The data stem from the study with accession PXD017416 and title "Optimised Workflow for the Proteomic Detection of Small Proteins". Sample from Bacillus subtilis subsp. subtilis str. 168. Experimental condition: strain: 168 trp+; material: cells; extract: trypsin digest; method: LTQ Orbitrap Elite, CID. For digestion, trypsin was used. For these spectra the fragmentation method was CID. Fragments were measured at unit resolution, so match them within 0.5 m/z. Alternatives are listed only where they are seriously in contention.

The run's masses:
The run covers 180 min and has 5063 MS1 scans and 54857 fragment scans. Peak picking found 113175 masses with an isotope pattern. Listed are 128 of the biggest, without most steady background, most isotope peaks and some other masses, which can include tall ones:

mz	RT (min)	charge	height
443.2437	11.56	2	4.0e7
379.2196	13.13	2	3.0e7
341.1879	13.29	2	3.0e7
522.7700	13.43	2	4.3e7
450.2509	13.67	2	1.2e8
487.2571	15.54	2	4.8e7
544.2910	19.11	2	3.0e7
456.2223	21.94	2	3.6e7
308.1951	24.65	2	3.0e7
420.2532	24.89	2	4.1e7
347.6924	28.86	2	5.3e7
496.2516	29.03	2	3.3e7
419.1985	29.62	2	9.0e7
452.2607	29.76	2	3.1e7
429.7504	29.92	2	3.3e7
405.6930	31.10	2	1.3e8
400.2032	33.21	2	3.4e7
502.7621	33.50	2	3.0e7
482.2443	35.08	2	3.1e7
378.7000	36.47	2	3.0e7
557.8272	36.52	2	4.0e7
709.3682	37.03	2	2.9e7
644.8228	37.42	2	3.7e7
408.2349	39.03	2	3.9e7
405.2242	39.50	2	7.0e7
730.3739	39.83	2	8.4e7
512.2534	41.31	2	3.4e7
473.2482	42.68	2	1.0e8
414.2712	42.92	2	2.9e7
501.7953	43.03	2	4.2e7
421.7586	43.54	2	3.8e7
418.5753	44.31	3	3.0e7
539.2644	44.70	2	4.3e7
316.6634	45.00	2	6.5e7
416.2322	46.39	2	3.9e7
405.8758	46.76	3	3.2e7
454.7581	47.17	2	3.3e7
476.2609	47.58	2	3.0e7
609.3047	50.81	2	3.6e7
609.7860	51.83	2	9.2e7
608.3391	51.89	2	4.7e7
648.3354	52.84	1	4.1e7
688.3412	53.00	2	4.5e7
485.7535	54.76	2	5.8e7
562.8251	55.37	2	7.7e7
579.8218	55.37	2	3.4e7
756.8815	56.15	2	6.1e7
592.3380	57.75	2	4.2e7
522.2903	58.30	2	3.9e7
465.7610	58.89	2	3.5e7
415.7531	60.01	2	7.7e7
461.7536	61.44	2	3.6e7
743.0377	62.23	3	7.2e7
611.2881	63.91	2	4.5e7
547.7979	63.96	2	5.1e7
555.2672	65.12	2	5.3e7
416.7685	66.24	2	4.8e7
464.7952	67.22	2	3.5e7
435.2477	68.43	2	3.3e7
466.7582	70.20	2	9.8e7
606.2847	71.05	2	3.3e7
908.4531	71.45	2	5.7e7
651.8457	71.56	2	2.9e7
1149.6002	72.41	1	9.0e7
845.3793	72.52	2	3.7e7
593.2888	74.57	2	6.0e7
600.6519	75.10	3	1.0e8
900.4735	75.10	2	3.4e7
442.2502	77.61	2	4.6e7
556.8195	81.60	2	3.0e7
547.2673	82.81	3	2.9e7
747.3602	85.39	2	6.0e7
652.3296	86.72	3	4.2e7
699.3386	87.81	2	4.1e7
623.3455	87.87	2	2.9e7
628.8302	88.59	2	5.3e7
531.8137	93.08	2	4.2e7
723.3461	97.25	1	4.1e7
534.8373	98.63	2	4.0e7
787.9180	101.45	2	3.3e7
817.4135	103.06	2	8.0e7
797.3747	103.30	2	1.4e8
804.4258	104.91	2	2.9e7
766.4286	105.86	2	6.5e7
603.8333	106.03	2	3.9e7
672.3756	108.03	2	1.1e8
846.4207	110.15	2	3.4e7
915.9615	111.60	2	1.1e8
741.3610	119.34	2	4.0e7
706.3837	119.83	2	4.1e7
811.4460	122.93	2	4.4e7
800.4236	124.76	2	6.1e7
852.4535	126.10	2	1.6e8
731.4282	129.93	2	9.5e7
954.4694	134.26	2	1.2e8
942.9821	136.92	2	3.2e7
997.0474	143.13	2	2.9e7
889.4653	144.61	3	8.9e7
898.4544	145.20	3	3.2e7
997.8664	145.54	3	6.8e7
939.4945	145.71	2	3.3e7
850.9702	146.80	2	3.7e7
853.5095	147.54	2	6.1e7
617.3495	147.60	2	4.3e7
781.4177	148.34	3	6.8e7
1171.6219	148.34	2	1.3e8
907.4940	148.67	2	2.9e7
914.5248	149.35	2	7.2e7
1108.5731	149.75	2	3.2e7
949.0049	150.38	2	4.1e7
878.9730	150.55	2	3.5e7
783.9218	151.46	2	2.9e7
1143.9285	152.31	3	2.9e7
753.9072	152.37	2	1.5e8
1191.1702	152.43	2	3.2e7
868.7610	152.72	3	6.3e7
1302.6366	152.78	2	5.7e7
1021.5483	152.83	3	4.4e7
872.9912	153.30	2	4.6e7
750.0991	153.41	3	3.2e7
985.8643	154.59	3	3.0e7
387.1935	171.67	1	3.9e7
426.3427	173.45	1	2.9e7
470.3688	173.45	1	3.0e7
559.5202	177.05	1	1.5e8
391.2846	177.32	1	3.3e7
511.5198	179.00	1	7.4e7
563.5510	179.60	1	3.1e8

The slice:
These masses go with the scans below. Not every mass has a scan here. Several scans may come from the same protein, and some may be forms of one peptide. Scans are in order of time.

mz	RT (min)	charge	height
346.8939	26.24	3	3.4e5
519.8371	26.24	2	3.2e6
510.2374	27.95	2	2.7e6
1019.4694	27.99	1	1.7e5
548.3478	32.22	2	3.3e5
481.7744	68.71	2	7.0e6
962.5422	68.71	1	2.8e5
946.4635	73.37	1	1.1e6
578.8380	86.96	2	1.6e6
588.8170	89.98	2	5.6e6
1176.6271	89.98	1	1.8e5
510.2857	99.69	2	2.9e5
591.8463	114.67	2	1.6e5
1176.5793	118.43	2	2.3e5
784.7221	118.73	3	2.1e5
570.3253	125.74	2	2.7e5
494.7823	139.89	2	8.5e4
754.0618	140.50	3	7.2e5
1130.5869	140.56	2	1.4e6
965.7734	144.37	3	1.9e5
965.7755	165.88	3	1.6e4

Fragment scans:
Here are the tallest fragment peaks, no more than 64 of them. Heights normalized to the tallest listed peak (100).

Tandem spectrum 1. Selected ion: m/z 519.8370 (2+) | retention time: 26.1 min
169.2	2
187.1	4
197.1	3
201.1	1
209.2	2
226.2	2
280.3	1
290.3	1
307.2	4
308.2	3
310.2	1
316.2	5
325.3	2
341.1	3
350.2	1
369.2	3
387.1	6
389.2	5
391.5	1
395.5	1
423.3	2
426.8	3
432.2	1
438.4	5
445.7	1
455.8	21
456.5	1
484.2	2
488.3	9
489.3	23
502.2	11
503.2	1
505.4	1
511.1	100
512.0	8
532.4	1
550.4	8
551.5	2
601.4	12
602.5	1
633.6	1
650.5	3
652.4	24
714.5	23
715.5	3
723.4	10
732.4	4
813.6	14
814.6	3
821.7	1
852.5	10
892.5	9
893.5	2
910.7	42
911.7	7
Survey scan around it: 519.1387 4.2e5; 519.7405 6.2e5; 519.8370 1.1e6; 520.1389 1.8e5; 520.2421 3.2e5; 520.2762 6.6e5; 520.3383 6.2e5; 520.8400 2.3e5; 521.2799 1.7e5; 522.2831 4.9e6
Fragment assignments:
- y(5), 389.2
- y(6) +V, 488.3
- y(7) +L, 601.4
- y(8) +I, 714.5
- y(9) +V, 813.6
- y(10) +P, 910.7
- y(10)++, 455.8
- b(2) +KP, 226.2
- b(4) +VI, 438.4
- b(5) +L, 551.5
- b(6) +V, 650.5
- b(10), 892.5
- b(2)-NH3, 209.2
- b(3)-H2O, 307.2
- p-H2O++, 511.1
- y(7) M+1, 602.5
- y(8) M+1, 715.5
- y(9) M+1, 814.6
- y(10) M+1, 911.7
Ranked matches: {"KPVILVGGGAK": 0.99}
Source protein: 3D-(3,5/4)-trihydroxycyclohexane-1,2-dione hydrolase (iolD, P42415)

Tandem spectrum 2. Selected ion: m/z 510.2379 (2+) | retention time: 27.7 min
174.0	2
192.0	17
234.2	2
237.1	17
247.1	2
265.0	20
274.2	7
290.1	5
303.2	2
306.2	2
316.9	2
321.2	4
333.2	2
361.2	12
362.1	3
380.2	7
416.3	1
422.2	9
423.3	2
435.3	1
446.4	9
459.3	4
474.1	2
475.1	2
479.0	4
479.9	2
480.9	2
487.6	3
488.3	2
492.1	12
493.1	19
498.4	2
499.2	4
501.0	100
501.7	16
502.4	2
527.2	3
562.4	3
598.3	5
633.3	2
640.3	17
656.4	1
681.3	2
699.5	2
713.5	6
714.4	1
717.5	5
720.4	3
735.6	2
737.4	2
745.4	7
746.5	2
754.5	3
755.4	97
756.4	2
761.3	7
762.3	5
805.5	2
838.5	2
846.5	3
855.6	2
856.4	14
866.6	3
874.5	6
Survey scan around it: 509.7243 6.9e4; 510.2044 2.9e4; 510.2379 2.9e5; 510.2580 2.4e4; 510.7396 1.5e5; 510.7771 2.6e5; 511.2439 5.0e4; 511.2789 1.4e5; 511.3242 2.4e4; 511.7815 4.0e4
Fragment assignments:
- y(3) +SSK, 321.2
- y(4) +T, 422.2
- y(5) +A, 493.1
- y(6) +F, 640.3
- y(7) +D, 755.4
- y(8) +T, 856.4
- b(2) +YT, 265.0
- b(3) +D, 380.2
- b(4) +F, 527.2
- b(5) +A, 598.3
- y(7)-H2O, 737.4
- b(6)-H2O, 681.3
- a(2), 237.1
- a(4), 499.2
- p-H2O++, 501.0
- y(4) M+1, 423.3
- y(7) M+1, 756.4
Ranked matches: {"YTDFATSSK": 0.99}
Source protein: 3D-(3,5/4)-trihydroxycyclohexane-1,2-dione hydrolase (iolD, P42415)

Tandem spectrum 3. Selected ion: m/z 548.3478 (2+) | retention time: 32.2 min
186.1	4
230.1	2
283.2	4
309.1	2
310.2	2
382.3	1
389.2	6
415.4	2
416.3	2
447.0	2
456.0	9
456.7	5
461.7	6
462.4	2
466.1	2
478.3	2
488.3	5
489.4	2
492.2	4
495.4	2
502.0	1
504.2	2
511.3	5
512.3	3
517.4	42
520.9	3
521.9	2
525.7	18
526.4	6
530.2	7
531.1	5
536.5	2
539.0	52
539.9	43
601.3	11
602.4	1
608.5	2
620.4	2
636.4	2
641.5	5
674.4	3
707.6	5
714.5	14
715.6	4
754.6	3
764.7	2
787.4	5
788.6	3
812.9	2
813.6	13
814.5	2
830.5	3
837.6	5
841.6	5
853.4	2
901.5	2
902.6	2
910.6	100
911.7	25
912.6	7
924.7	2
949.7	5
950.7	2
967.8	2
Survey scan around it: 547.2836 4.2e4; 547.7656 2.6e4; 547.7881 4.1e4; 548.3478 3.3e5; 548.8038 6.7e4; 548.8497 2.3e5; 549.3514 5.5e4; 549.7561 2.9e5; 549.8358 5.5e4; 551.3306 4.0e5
Relative to scan 1, this peptide measures about 57.02 Da heavier. Recurring here: that scan's y(5), y(6), y(7), y(8), y(9), y(10) and y(10)++. Shifted by that mass: scan 1's b(2) to 283.2, b(4) to 495.4, b(5) to 608.5, b(6) to 707.6, b(10) to 949.7.
Fragment assignments:
- y(5), 389.2
- y(6) +V, 488.3
- y(7) +L, 601.3
- y(8) +I, 714.5
- y(9) +V, 813.6
- y(10) +P, 910.6
- y(10)++, 456.0
- b(1) +[+57.0215]-K, 186.1
- b(2) +P, 283.2
- b(4) +VI, 495.4
- b(5) +L, 608.5
- b(6) +V, 707.6
- b(7) +G, 764.7
- b(10) +GGA, 949.7
- p-H2O++, 539.0
- y(6) M+1, 489.4
- y(7) M+1, 602.4
- y(8) M+1, 715.6
- y(9) M+1, 814.5
- y(10) M+1, 911.7
- b(10) M+1, 950.7
Ranked matches: {"[+57.0215]-KPVILVGGGAK": 0.60, "K[+57.0215]PVILVGGGAK": 0.30}
Positional isomers that this scan does not fully resolve.
Source protein: 3D-(3,5/4)-trihydroxycyclohexane-1,2-dione hydrolase (iolD, P42415)

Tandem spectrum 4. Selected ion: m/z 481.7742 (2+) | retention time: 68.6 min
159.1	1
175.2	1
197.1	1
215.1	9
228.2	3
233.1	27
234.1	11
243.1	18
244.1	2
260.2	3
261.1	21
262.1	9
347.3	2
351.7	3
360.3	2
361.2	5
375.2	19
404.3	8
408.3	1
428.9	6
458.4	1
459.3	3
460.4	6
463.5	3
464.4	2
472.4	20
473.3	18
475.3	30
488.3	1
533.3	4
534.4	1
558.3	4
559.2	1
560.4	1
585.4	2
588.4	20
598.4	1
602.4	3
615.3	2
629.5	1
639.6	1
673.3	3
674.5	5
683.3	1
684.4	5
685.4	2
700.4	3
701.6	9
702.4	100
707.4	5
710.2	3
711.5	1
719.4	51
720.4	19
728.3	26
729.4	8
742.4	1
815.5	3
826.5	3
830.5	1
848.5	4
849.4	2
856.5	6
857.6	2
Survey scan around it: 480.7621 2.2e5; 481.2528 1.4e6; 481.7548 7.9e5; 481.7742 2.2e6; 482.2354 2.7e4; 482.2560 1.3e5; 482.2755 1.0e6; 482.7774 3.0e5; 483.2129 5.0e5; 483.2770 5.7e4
Fragment assignments:
- y(1) +R, 175.2
- y(2) +S, 262.1
- y(3) +V, 361.2
- y(4) +N, 475.3
- y(5) +I, 588.4
- y(6) +N, 702.4
- y(6)++, 351.7
- y(7) +L, 815.5
- b(2) +FL, 261.1
- b(3) +N, 375.2
- b(5) +IN, 602.4
- b(2)-H2O, 243.1
- b(5)-NH3, 585.4
- a(2), 233.1
Ranked matches: {"FLNINVSR": 0.99}
Source protein: 3D-(3,5/4)-trihydroxycyclohexane-1,2-dione hydrolase (iolD, P42415)

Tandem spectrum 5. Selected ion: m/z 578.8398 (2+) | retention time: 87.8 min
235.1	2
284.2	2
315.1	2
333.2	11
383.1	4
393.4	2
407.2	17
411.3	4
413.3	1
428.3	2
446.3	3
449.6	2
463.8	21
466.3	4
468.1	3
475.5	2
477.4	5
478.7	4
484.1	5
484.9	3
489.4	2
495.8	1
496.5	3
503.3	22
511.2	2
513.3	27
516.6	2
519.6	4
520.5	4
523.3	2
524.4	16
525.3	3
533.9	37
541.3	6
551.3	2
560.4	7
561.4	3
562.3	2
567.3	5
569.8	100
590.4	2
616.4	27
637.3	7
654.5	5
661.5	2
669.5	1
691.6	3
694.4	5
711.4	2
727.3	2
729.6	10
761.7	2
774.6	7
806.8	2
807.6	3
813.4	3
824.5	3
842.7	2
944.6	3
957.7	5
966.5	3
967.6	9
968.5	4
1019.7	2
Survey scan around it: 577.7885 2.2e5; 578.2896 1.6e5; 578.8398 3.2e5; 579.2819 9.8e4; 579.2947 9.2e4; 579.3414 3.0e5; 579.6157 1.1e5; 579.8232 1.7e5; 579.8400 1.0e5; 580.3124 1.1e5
Fragment assignments:
- y(3) +GTR, 333.2
- y(4) +I, 446.3
- y(5) +G, 503.3
- y(6) +I, 616.4
- y(7) +I, 729.6
- y(8) +L, 842.7
- y(9) +D, 957.7
- b(5), 541.3
- b(6) +I, 654.5
- b(8) +GI, 824.5
- b(4)-NH3, 411.3
- b(5)-H2O, 523.3
- b(5)-NH3, 524.4
- b(6)-NH3, 637.3
- b(7)-NH3, 694.4
- a(5), 513.3
- p-H2O++, 569.8
- b(5)-NH3 M+1, 525.3
Ranked matches: {"QADLIIGIGTR": 0.99}
Source protein: 3D-(3,5/4)-trihydroxycyclohexane-1,2-dione hydrolase (iolD, P42415)

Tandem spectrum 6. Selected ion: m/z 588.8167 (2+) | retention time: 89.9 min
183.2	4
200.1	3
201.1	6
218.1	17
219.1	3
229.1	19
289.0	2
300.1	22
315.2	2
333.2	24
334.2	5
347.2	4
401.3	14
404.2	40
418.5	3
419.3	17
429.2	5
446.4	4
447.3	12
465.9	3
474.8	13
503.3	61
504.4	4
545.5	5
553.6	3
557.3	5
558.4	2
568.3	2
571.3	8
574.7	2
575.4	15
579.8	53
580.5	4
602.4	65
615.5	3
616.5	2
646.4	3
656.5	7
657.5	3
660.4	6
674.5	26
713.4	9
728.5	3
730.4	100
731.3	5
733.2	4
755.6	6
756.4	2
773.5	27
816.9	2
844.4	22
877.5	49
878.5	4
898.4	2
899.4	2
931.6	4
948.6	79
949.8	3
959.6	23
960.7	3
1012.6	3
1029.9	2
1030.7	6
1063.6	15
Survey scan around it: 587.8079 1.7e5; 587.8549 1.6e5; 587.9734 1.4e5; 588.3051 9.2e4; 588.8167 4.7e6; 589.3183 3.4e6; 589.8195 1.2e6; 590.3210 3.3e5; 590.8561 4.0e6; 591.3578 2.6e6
Fragment assignments:
- y(2) +AK, 218.1
- y(3) +D, 333.2
- y(4) +A, 404.2
- y(5) +V, 503.3
- y(6) +V, 602.4
- y(7) +Q, 730.4
- y(8) +F, 877.5
- y(9) +A, 948.6
- y(9)++, 474.8
- y(10) +D, 1063.6
- b(2) +LD, 229.1
- b(3) +A, 300.1
- b(4) +F, 447.3
- b(5) +Q, 575.4
- b(6) +V, 674.5
- b(7) +V, 773.5
- b(8) +A, 844.4
- b(9) +D, 959.6
- y(2)-H2O, 200.1
- y(3)-H2O, 315.2
- y(7)-NH3, 713.4
- b(4)-H2O, 429.2
- b(5)-H2O, 557.3
- b(10)-H2O, 1012.6
- a(4), 419.3
- a(6), 646.4
- p-H2O++, 579.8
- y(5) M+1, 504.4
- y(7) M+1, 731.3
- y(8) M+1, 878.5
- b(9) M+1, 960.7
Ranked matches: {"LDAFQVVADAK": 0.99}
Source protein: 3D-(3,5/4)-trihydroxycyclohexane-1,2-dione hydrolase (iolD, P42415)

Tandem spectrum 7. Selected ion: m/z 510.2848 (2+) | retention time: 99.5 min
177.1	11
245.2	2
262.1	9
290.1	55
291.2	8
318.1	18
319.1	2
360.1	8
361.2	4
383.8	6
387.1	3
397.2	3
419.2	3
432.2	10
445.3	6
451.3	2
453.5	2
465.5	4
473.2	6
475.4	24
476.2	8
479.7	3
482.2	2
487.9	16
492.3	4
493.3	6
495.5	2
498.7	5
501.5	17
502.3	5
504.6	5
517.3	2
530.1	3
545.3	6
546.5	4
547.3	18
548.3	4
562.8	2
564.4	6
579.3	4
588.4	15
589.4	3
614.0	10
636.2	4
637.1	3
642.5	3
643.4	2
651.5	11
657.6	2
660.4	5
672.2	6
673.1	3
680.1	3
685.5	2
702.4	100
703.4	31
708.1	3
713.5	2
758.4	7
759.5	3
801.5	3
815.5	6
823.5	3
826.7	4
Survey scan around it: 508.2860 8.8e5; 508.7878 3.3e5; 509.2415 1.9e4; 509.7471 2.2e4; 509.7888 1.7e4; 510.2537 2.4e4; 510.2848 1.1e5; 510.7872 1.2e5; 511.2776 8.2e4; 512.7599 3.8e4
Against scan 4, the neutral mass is about 57.02 Da heavier. The peaks in common include that scan's y(2), y(3), y(4), y(5), y(6) and y(7). Shifted by that mass: that scan's b(2) to 318.1, b(3) to 432.2.
Fragment assignments:
- y(2) +SR, 262.1
- y(3) +V, 361.2
- y(4) +N, 475.4
- y(5) +I, 588.4
- y(6) +N, 702.4
- y(7) +L, 815.5
- b(2) +[+57.0215]-FL, 318.1
- b(3) +N, 432.2
- b(4) +I, 545.3
- b(6) +NV, 758.4
- y(2)-NH3, 245.2
- a(1), 177.1
- a(2), 290.1
- a(4), 517.3
- p-H2O++, 501.5
- y(4) M+1, 476.2
- y(5) M+1, 589.4
- y(6) M+1, 703.4
- b(6) M+1, 759.5
Ranked matches: {"[+57.0215]-FLNINVSR": 0.85}
Source protein: 3D-(3,5/4)-trihydroxycyclohexane-1,2-dione hydrolase (iolD, P42415)

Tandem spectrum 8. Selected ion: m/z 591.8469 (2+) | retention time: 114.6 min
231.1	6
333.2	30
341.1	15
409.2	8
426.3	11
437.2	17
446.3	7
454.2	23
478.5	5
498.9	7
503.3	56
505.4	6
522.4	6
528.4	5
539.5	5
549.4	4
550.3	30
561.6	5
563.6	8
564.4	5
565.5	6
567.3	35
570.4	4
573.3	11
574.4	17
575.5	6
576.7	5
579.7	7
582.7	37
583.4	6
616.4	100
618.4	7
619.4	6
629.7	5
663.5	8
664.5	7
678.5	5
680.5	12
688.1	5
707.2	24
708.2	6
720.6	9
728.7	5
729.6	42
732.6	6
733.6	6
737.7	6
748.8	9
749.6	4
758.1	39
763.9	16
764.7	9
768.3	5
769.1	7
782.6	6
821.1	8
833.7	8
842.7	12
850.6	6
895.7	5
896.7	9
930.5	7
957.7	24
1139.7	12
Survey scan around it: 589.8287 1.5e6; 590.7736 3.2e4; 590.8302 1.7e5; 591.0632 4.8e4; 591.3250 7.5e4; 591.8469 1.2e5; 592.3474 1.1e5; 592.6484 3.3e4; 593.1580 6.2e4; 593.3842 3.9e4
Relative to scan 5, the neutral mass is about 26.01 Da heavier. Recurring here: that scan's y(3), y(4), y(5), y(6), y(7), y(8) and y(9). Moved by the same mass: scan 5's b(5) to 567.3, b(6) to 680.5, b(8) to 850.6.
Fragment assignments:
- y(3) +GTR, 333.2
- y(4) +I, 446.3
- y(5) +G, 503.3
- y(6) +I, 616.4
- y(7) +I, 729.6
- y(8) +L, 842.7
- y(9) +D, 957.7
- b(3) +[+26.0157]-QAD, 341.1
- b(4) +L, 454.2
- b(5) +I, 567.3
- b(6) +I, 680.5
- b(8) +GI, 850.6
- b(4)-NH3, 437.2
- b(5)-H2O, 549.4
- b(5)-NH3, 550.3
- b(6)-NH3, 663.5
- a(4), 426.3
- p-H2O++, 582.7
Ranked matches: {"[+26.0157]-QADLIIGIGTR": 0.80}
Source protein: 3D-(3,5/4)-trihydroxycyclohexane-1,2-dione hydrolase (iolD, P42415), if the peptide is right

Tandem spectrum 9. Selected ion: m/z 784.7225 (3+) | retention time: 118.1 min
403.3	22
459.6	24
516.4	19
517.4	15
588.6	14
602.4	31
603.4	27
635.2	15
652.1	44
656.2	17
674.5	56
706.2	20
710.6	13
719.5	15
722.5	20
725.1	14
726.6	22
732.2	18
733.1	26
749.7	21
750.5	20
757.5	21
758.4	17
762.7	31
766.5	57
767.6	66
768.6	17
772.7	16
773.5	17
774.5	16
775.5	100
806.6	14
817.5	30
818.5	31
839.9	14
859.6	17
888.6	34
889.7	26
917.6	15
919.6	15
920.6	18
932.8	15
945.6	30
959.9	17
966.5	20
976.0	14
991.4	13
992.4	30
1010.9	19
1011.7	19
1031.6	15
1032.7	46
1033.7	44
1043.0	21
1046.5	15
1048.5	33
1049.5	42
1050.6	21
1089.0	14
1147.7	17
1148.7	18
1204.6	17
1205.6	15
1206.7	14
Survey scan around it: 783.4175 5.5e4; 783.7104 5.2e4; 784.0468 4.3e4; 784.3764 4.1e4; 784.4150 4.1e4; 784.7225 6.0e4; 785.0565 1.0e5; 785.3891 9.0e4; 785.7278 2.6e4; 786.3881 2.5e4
Fragment assignments:
- y(4), 403.3
- y(5) +L, 516.4
- y(7) +GT, 674.5
- y(8) +T, 775.5
- y(9) +I, 888.6
- y(10) +G, 945.6
- y(14)++, 652.1
- y(16)++ +NN, 766.5
- b(10), 1049.5
- b(15)++, 733.1
- b(17)++ +IT, 839.9
- b(22)++, 1046.5
- b(18)-H2O++, 859.6
- y(8)-H2O or y(16)-H2O++, 757.5
- b(10) M+1, 1050.6
Ranked matches: {"STVEADFANNLGGMGITGTLAANK": 0.99}
Source protein: 3D-(3,5/4)-trihydroxycyclohexane-1,2-dione hydrolase (iolD, P42415)

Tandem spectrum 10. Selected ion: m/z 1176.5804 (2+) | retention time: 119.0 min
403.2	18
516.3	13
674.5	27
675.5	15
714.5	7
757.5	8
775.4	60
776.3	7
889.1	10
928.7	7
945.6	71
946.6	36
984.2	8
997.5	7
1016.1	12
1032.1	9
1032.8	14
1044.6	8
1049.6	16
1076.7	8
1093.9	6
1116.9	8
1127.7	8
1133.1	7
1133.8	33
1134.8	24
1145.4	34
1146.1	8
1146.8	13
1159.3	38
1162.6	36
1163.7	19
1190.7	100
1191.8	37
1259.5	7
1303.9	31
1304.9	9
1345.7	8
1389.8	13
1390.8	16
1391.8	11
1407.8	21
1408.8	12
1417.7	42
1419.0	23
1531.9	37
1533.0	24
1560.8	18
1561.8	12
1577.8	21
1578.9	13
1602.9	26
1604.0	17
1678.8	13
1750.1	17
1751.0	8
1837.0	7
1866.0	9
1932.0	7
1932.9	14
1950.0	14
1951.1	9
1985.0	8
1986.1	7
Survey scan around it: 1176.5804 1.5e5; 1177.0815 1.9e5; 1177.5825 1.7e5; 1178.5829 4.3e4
Same neutral mass as scan 9, at another charge. Shared peaks include scan 9's b(10), y(4), y(5), y(7), y(8) and y(10).
Fragment assignments:
- y(4), 403.2
- y(5) +L, 516.3
- y(7) +GT, 674.5
- y(8) +T, 775.4
- y(10) +GI, 945.6
- y(11) +M, 1076.7
- y(12) +G, 1133.8
- y(13) +G, 1190.7
- y(14) +L, 1303.9
- y(15) +N, 1417.7
- y(16) +N, 1531.9
- y(17) +A, 1602.9
- y(18) +F, 1750.1
- y(23)++, 1133.1
- b(10), 1049.6
- b(11) +L, 1162.6
- b(14) +GGM, 1407.8
- b(16) +GI, 1577.8
- b(17) +T, 1678.8
- b(19) +GT, 1837.0
- b(20) +L, 1950.0
- y(10)-NH3, 928.7
- b(13)-NH3, 1259.5
- b(14)-H2O, 1389.8
- b(16)-NH3, 1560.8
- b(20)-H2O, 1932.0
- b(20)-NH3, 1932.9
- y(7) M+1, 675.5
- y(8) M+1, 776.3
- y(10) M+1, 946.6
- y(12) M+1, 1134.8
- b(11) M+1, 1163.7
- y(13) M+1, 1191.8
- y(14) M+1, 1304.9
- b(14) M+1, 1408.8
- y(16) M+1, 1533.0
- b(16)-NH3 M+1, 1561.8
- b(16) M+1, 1578.9
- y(17) M+1, 1604.0
- y(18) M+1, 1751.0
- b(20) M+1, 1951.1
Ranked matches: {"STVEADFANNLGGMGITGTLAANK": 0.99}
Source protein: 3D-(3,5/4)-trihydroxycyclohexane-1,2-dione hydrolase (iolD, P42415)

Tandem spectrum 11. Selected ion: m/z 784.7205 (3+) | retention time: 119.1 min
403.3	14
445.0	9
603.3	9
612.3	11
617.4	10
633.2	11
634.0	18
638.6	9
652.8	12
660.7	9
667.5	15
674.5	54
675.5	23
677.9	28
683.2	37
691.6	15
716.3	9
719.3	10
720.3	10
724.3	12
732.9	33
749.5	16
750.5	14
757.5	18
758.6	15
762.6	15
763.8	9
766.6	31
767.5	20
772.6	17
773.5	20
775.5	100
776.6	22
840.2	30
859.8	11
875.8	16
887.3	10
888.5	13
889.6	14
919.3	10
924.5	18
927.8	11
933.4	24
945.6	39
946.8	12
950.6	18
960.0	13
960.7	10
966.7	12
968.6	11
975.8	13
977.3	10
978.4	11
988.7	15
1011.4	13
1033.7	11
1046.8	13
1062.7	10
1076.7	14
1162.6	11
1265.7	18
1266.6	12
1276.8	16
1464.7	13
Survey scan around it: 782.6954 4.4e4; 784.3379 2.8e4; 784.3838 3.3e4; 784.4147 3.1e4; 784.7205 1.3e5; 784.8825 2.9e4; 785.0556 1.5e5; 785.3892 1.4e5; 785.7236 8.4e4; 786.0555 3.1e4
Same precursor as scan 9. The peaks in common include that scan's b(17)++, b(22)++, y(4), y(7), y(8), y(9), y(10) and y(16)++.
Fragment assignments:
- y(4), 403.3
- y(6) +TL, 617.4
- y(7) +G, 674.5
- y(8) +T, 775.5
- y(9) +I, 888.5
- y(9)++, 445.0
- y(10) +G, 945.6
- y(11) +M, 1076.7
- y(14)++ +LGG, 652.8
- y(16)++ +NN, 766.6
- y(18)++ +FA, 875.8
- y(19)++ +D, 933.4
- y(20)++ +A, 968.6
- b(6), 603.3
- b(11), 1162.6
- b(13) +GG, 1276.8
- b(15) +MG, 1464.7
- b(15)++, 732.9
- b(17)++ +IT, 840.2
- b(19)++ +GT, 919.3
- b(20)++ +L, 975.8
- b(21)++ +A, 1011.4
- b(22)++ +A, 1046.8
- b(20)-H2O++, 966.7
- y(8)-H2O or y(16)-H2O++, 757.5
- y(7) M+1, 675.5
- y(8) M+1, 776.6
- y(10) M+1, 946.8
Ranked matches: {"STVEADFANNLGGMGITGTLAANK": 0.99}
Source protein: 3D-(3,5/4)-trihydroxycyclohexane-1,2-dione hydrolase (iolD, P42415)

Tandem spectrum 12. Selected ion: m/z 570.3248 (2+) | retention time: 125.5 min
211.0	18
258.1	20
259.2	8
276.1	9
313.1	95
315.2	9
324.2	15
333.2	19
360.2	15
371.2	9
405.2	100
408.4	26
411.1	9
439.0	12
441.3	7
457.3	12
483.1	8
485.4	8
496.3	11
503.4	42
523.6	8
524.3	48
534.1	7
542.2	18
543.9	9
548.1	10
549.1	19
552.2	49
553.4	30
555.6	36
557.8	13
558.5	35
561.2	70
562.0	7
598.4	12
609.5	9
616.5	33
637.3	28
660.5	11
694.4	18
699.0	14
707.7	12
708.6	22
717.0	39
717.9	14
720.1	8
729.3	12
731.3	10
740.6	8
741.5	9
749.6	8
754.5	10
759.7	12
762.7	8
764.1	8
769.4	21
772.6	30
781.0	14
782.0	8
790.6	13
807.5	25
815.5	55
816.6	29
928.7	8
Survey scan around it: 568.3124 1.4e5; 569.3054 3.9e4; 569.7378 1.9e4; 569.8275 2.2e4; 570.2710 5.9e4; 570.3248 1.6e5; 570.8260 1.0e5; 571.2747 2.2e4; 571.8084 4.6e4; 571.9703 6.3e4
Relative to scan 5, this peptide measures about 17.03 Da lighter. Recurring here: scan 5's y(3), y(5) and y(6). Shifted by that mass: that scan's b(5) to 524.3, b(6) to 637.3, b(8) to 807.5.
Fragment assignments:
- y(2) +TR, 276.1
- y(3) +G, 333.2
- y(5) +GI, 503.4
- y(6) +I, 616.5
- b(4), 411.1
- b(5) +I, 524.3
- b(6) +I, 637.3
- b(7) +G, 694.4
- b(8) +I, 807.5
- y(3)-H2O, 315.2
- y(5)-H2O, 485.4
- y(6)-H2O, 598.4
- a(5), 496.3
- p-H2O++, 561.2
Ranked matches: {"[-17.0265]-QADLIIGIGTR": 0.99}
Source protein: 3D-(3,5/4)-trihydroxycyclohexane-1,2-dione hydrolase (iolD, P42415)

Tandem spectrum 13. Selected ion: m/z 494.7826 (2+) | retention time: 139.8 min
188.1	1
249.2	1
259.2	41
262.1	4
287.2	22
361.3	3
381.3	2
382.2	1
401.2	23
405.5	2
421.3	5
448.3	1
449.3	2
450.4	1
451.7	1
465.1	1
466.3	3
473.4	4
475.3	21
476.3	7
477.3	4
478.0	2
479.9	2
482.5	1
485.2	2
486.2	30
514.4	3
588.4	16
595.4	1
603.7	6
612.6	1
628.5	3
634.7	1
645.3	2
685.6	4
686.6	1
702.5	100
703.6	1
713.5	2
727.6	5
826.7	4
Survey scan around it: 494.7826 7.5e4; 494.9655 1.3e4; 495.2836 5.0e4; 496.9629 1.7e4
Compared with scan 4, the neutral mass is about 26.02 Da heavier. The peaks in common include that scan's y(2), y(3), y(4), y(5) and y(6). Shifted by that mass: that scan's b(2) to 287.2, b(3) to 401.2, b(5) to 628.5.
Fragment assignments:
- y(2) +SR, 262.1
- y(3) +V, 361.3
- y(4) +N, 475.3
- y(5) +I, 588.4
- y(6) +N, 702.5
- b(2) +[+26.0157]-FL, 287.2
- b(3) +N, 401.2
- b(4) +I, 514.4
- b(5) +N, 628.5
- b(6) +V, 727.6
- y(6)-NH3, 685.6
- a(2), 259.2
- y(4) M+1, 476.3
- y(6)-NH3 M+1, 686.6
- y(6) M+1, 703.6
Ranked matches: {"[+26.0157]-FLNINVSR": 0.75}
Source protein: 3D-(3,5/4)-trihydroxycyclohexane-1,2-dione hydrolase (iolD, P42415), if the peptide is right

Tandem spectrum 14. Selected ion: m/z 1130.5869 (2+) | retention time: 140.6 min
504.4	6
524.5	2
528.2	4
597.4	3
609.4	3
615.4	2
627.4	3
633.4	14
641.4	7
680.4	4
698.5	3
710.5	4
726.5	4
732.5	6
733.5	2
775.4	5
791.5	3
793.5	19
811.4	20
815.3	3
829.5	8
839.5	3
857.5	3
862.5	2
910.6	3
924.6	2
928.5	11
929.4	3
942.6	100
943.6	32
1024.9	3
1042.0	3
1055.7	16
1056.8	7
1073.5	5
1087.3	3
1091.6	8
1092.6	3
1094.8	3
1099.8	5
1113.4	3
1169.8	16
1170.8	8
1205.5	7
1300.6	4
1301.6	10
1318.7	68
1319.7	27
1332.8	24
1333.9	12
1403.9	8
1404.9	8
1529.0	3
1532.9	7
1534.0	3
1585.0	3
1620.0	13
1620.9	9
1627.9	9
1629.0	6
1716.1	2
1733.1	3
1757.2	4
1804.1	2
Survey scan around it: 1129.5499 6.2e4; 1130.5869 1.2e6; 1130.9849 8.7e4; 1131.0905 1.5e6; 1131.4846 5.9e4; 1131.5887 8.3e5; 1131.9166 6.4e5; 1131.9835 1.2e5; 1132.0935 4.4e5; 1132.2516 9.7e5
Fragment assignments:
- y(5), 504.4
- y(6) +E, 633.4
- y(7) +V, 732.5
- y(9) +PL, 942.6
- y(10) +I, 1055.7
- y(11) +N, 1169.8
- y(12) +Y, 1332.8
- y(13) +A, 1403.9
- y(14) +E, 1532.9
- y(15) +S, 1620.0
- y(16) +I, 1733.1
- y(17) +A, 1804.1
- b(6), 641.4
- b(8) +SE, 857.5
- b(9) +A, 928.5
- b(10) +Y, 1091.6
- b(11) +N, 1205.5
- b(12) +I, 1318.7
- b(14) +PL, 1529.0
- b(15) +V, 1627.9
- y(6)-H2O, 615.4
- y(9)-H2O, 924.6
- y(16)-NH3, 1716.1
- b(7)-H2O, 710.5
- b(8)-H2O, 839.5
- b(9)-H2O, 910.6
- b(10)-H2O, 1073.5
- b(12)-NH3, 1301.6
- a(8), 829.5
- y(7) M+1, 733.5
- b(9) M+1, 929.4
- y(9) M+1, 943.6
- y(10) M+1, 1056.8
- b(10) M+1, 1092.6
- y(11) M+1, 1170.8
- b(12) M+1, 1319.7
- y(12) M+1, 1333.9
- y(13) M+1, 1404.9
- y(14) M+1, 1534.0
- y(15) M+1, 1620.9
- b(15) M+1, 1629.0
Ranked matches: {"DELVAISEAYNIPLVETQAGK": 0.99}
Source protein: 3D-(3,5/4)-trihydroxycyclohexane-1,2-dione hydrolase (iolD, P42415)

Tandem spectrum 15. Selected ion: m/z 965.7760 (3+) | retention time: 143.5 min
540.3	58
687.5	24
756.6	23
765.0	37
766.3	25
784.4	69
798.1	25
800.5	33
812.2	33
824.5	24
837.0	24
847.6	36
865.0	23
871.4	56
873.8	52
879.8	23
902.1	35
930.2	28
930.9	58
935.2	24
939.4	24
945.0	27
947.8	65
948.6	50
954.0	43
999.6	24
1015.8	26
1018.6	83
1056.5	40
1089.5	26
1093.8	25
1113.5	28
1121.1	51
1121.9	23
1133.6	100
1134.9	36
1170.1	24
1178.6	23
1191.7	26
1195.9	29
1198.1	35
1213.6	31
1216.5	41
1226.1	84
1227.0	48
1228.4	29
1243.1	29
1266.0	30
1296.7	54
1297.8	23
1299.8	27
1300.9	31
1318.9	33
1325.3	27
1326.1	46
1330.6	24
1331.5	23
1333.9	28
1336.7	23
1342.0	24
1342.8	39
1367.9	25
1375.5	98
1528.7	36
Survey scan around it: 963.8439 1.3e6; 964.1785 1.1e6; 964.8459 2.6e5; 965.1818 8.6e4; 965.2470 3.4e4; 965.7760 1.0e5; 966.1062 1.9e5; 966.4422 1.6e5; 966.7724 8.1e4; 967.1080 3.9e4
Fragment assignments:
- y(4), 540.3
- y(8), 1018.6
- y(9) +D, 1133.6
- y(10) +Y, 1296.7
- y(18)++, 1056.5
- y(19)++ +I, 1113.5
- b(8), 784.4
- b(10) +SQ, 999.6
- b(12) +DV, 1213.6
- b(15) +EGE, 1528.7
- b(15)++, 765.0
- b(16)++ +A, 800.5
- b(18)++ +YD, 939.4
- b(21)++ +FDE, 1134.9
- b(22)++ +S, 1178.6
- b(8)-H2O, 766.3
- b(23)-H2O++, 1243.1
- y(7) or b(9), 871.4
- y(10) M+1, 1297.8
Ranked matches: {"AGPATIC[+57.0215]ISQDVEGEAYDFDESFFVK": 0.99}
Source protein: 3D-(3,5/4)-trihydroxycyclohexane-1,2-dione hydrolase (iolD, P42415)

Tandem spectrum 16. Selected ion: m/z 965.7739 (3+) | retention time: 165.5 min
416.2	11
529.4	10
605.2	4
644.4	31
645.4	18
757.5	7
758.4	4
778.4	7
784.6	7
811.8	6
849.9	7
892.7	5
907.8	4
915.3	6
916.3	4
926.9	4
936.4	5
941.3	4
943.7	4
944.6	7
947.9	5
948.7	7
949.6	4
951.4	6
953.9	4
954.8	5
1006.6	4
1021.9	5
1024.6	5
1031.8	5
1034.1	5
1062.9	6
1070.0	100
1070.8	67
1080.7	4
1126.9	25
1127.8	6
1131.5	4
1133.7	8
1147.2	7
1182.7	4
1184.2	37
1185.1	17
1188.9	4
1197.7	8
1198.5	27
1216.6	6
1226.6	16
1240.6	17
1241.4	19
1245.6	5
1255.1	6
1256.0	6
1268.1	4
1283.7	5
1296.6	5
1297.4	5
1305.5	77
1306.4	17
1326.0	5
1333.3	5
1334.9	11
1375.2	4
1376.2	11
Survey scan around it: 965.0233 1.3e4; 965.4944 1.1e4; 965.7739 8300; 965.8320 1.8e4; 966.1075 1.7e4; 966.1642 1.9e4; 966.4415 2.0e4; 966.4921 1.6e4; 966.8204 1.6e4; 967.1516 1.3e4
Same precursor as scan 15, but 22 min later. Shared peaks include scan 15's b(8), y(9) and y(10).
Fragment assignments:
- y(9), 1133.7
- y(10) +Y, 1296.6
- b(8), 784.6
- b(20)++, 1070.0
- y(20)-H2O++, 1184.2
- y(21)-H2O++, 1240.6
Ranked matches: {"AGPATIC[+57.0215]ISQDVEGEAYDFDESFFVK": 0.60}
Source protein: 3D-(3,5/4)-trihydroxycyclohexane-1,2-dione hydrolase (iolD, P42415), if the peptide is right

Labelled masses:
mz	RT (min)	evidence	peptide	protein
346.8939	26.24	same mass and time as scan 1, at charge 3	KPVILVGGGAK	iolD
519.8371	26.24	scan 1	KPVILVGGGAK	iolD
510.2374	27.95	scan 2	YTDFATSSK	iolD
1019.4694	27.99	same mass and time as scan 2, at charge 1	YTDFATSSK	iolD
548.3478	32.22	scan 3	[+57.0215]-KPVILVGGGAK (site uncertain)	iolD
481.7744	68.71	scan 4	FLNINVSR	iolD
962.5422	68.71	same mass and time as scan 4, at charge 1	FLNINVSR	iolD
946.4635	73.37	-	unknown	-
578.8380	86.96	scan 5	QADLIIGIGTR	iolD
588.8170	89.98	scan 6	LDAFQVVADAK	iolD
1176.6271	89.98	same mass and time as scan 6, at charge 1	LDAFQVVADAK	iolD
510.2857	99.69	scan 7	[+57.0215]-FLNINVSR	iolD
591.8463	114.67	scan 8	[+26.0157]-QADLIIGIGTR (uncertain)	iolD, if the peptide is right
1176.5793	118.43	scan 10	STVEADFANNLGGMGITGTLAANK	iolD
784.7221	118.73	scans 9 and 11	STVEADFANNLGGMGITGTLAANK	iolD
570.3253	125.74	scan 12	[-17.0265]-QADLIIGIGTR	iolD
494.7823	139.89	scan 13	[+26.0157]-FLNINVSR (uncertain)	iolD, if the peptide is right
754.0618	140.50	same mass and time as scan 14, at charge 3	DELVAISEAYNIPLVETQAGK	iolD
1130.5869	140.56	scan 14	DELVAISEAYNIPLVETQAGK	iolD
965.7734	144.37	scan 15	AGPATIC[+57.0215]ISQDVEGEAYDFDESFFVK	iolD
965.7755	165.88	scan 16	AGPATIC[+57.0215]ISQDVEGEAYDFDESFFVK (uncertain)	iolD, if the peptide is right

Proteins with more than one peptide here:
- Scans 1, 2, 3, 4, 5, 6, 7, 9, 10, 11, 12, 14 and 15: 8 peptides of 3D-(3,5/4)-trihydroxycyclohexane-1,2-dione hydrolase (iolD, P42415). These scans cover residues 180-205, 232-242, 248-292, 296-315, 325-332 and 338-348 of its 637 residues. Scans 8, 13 and 16 may belong here too.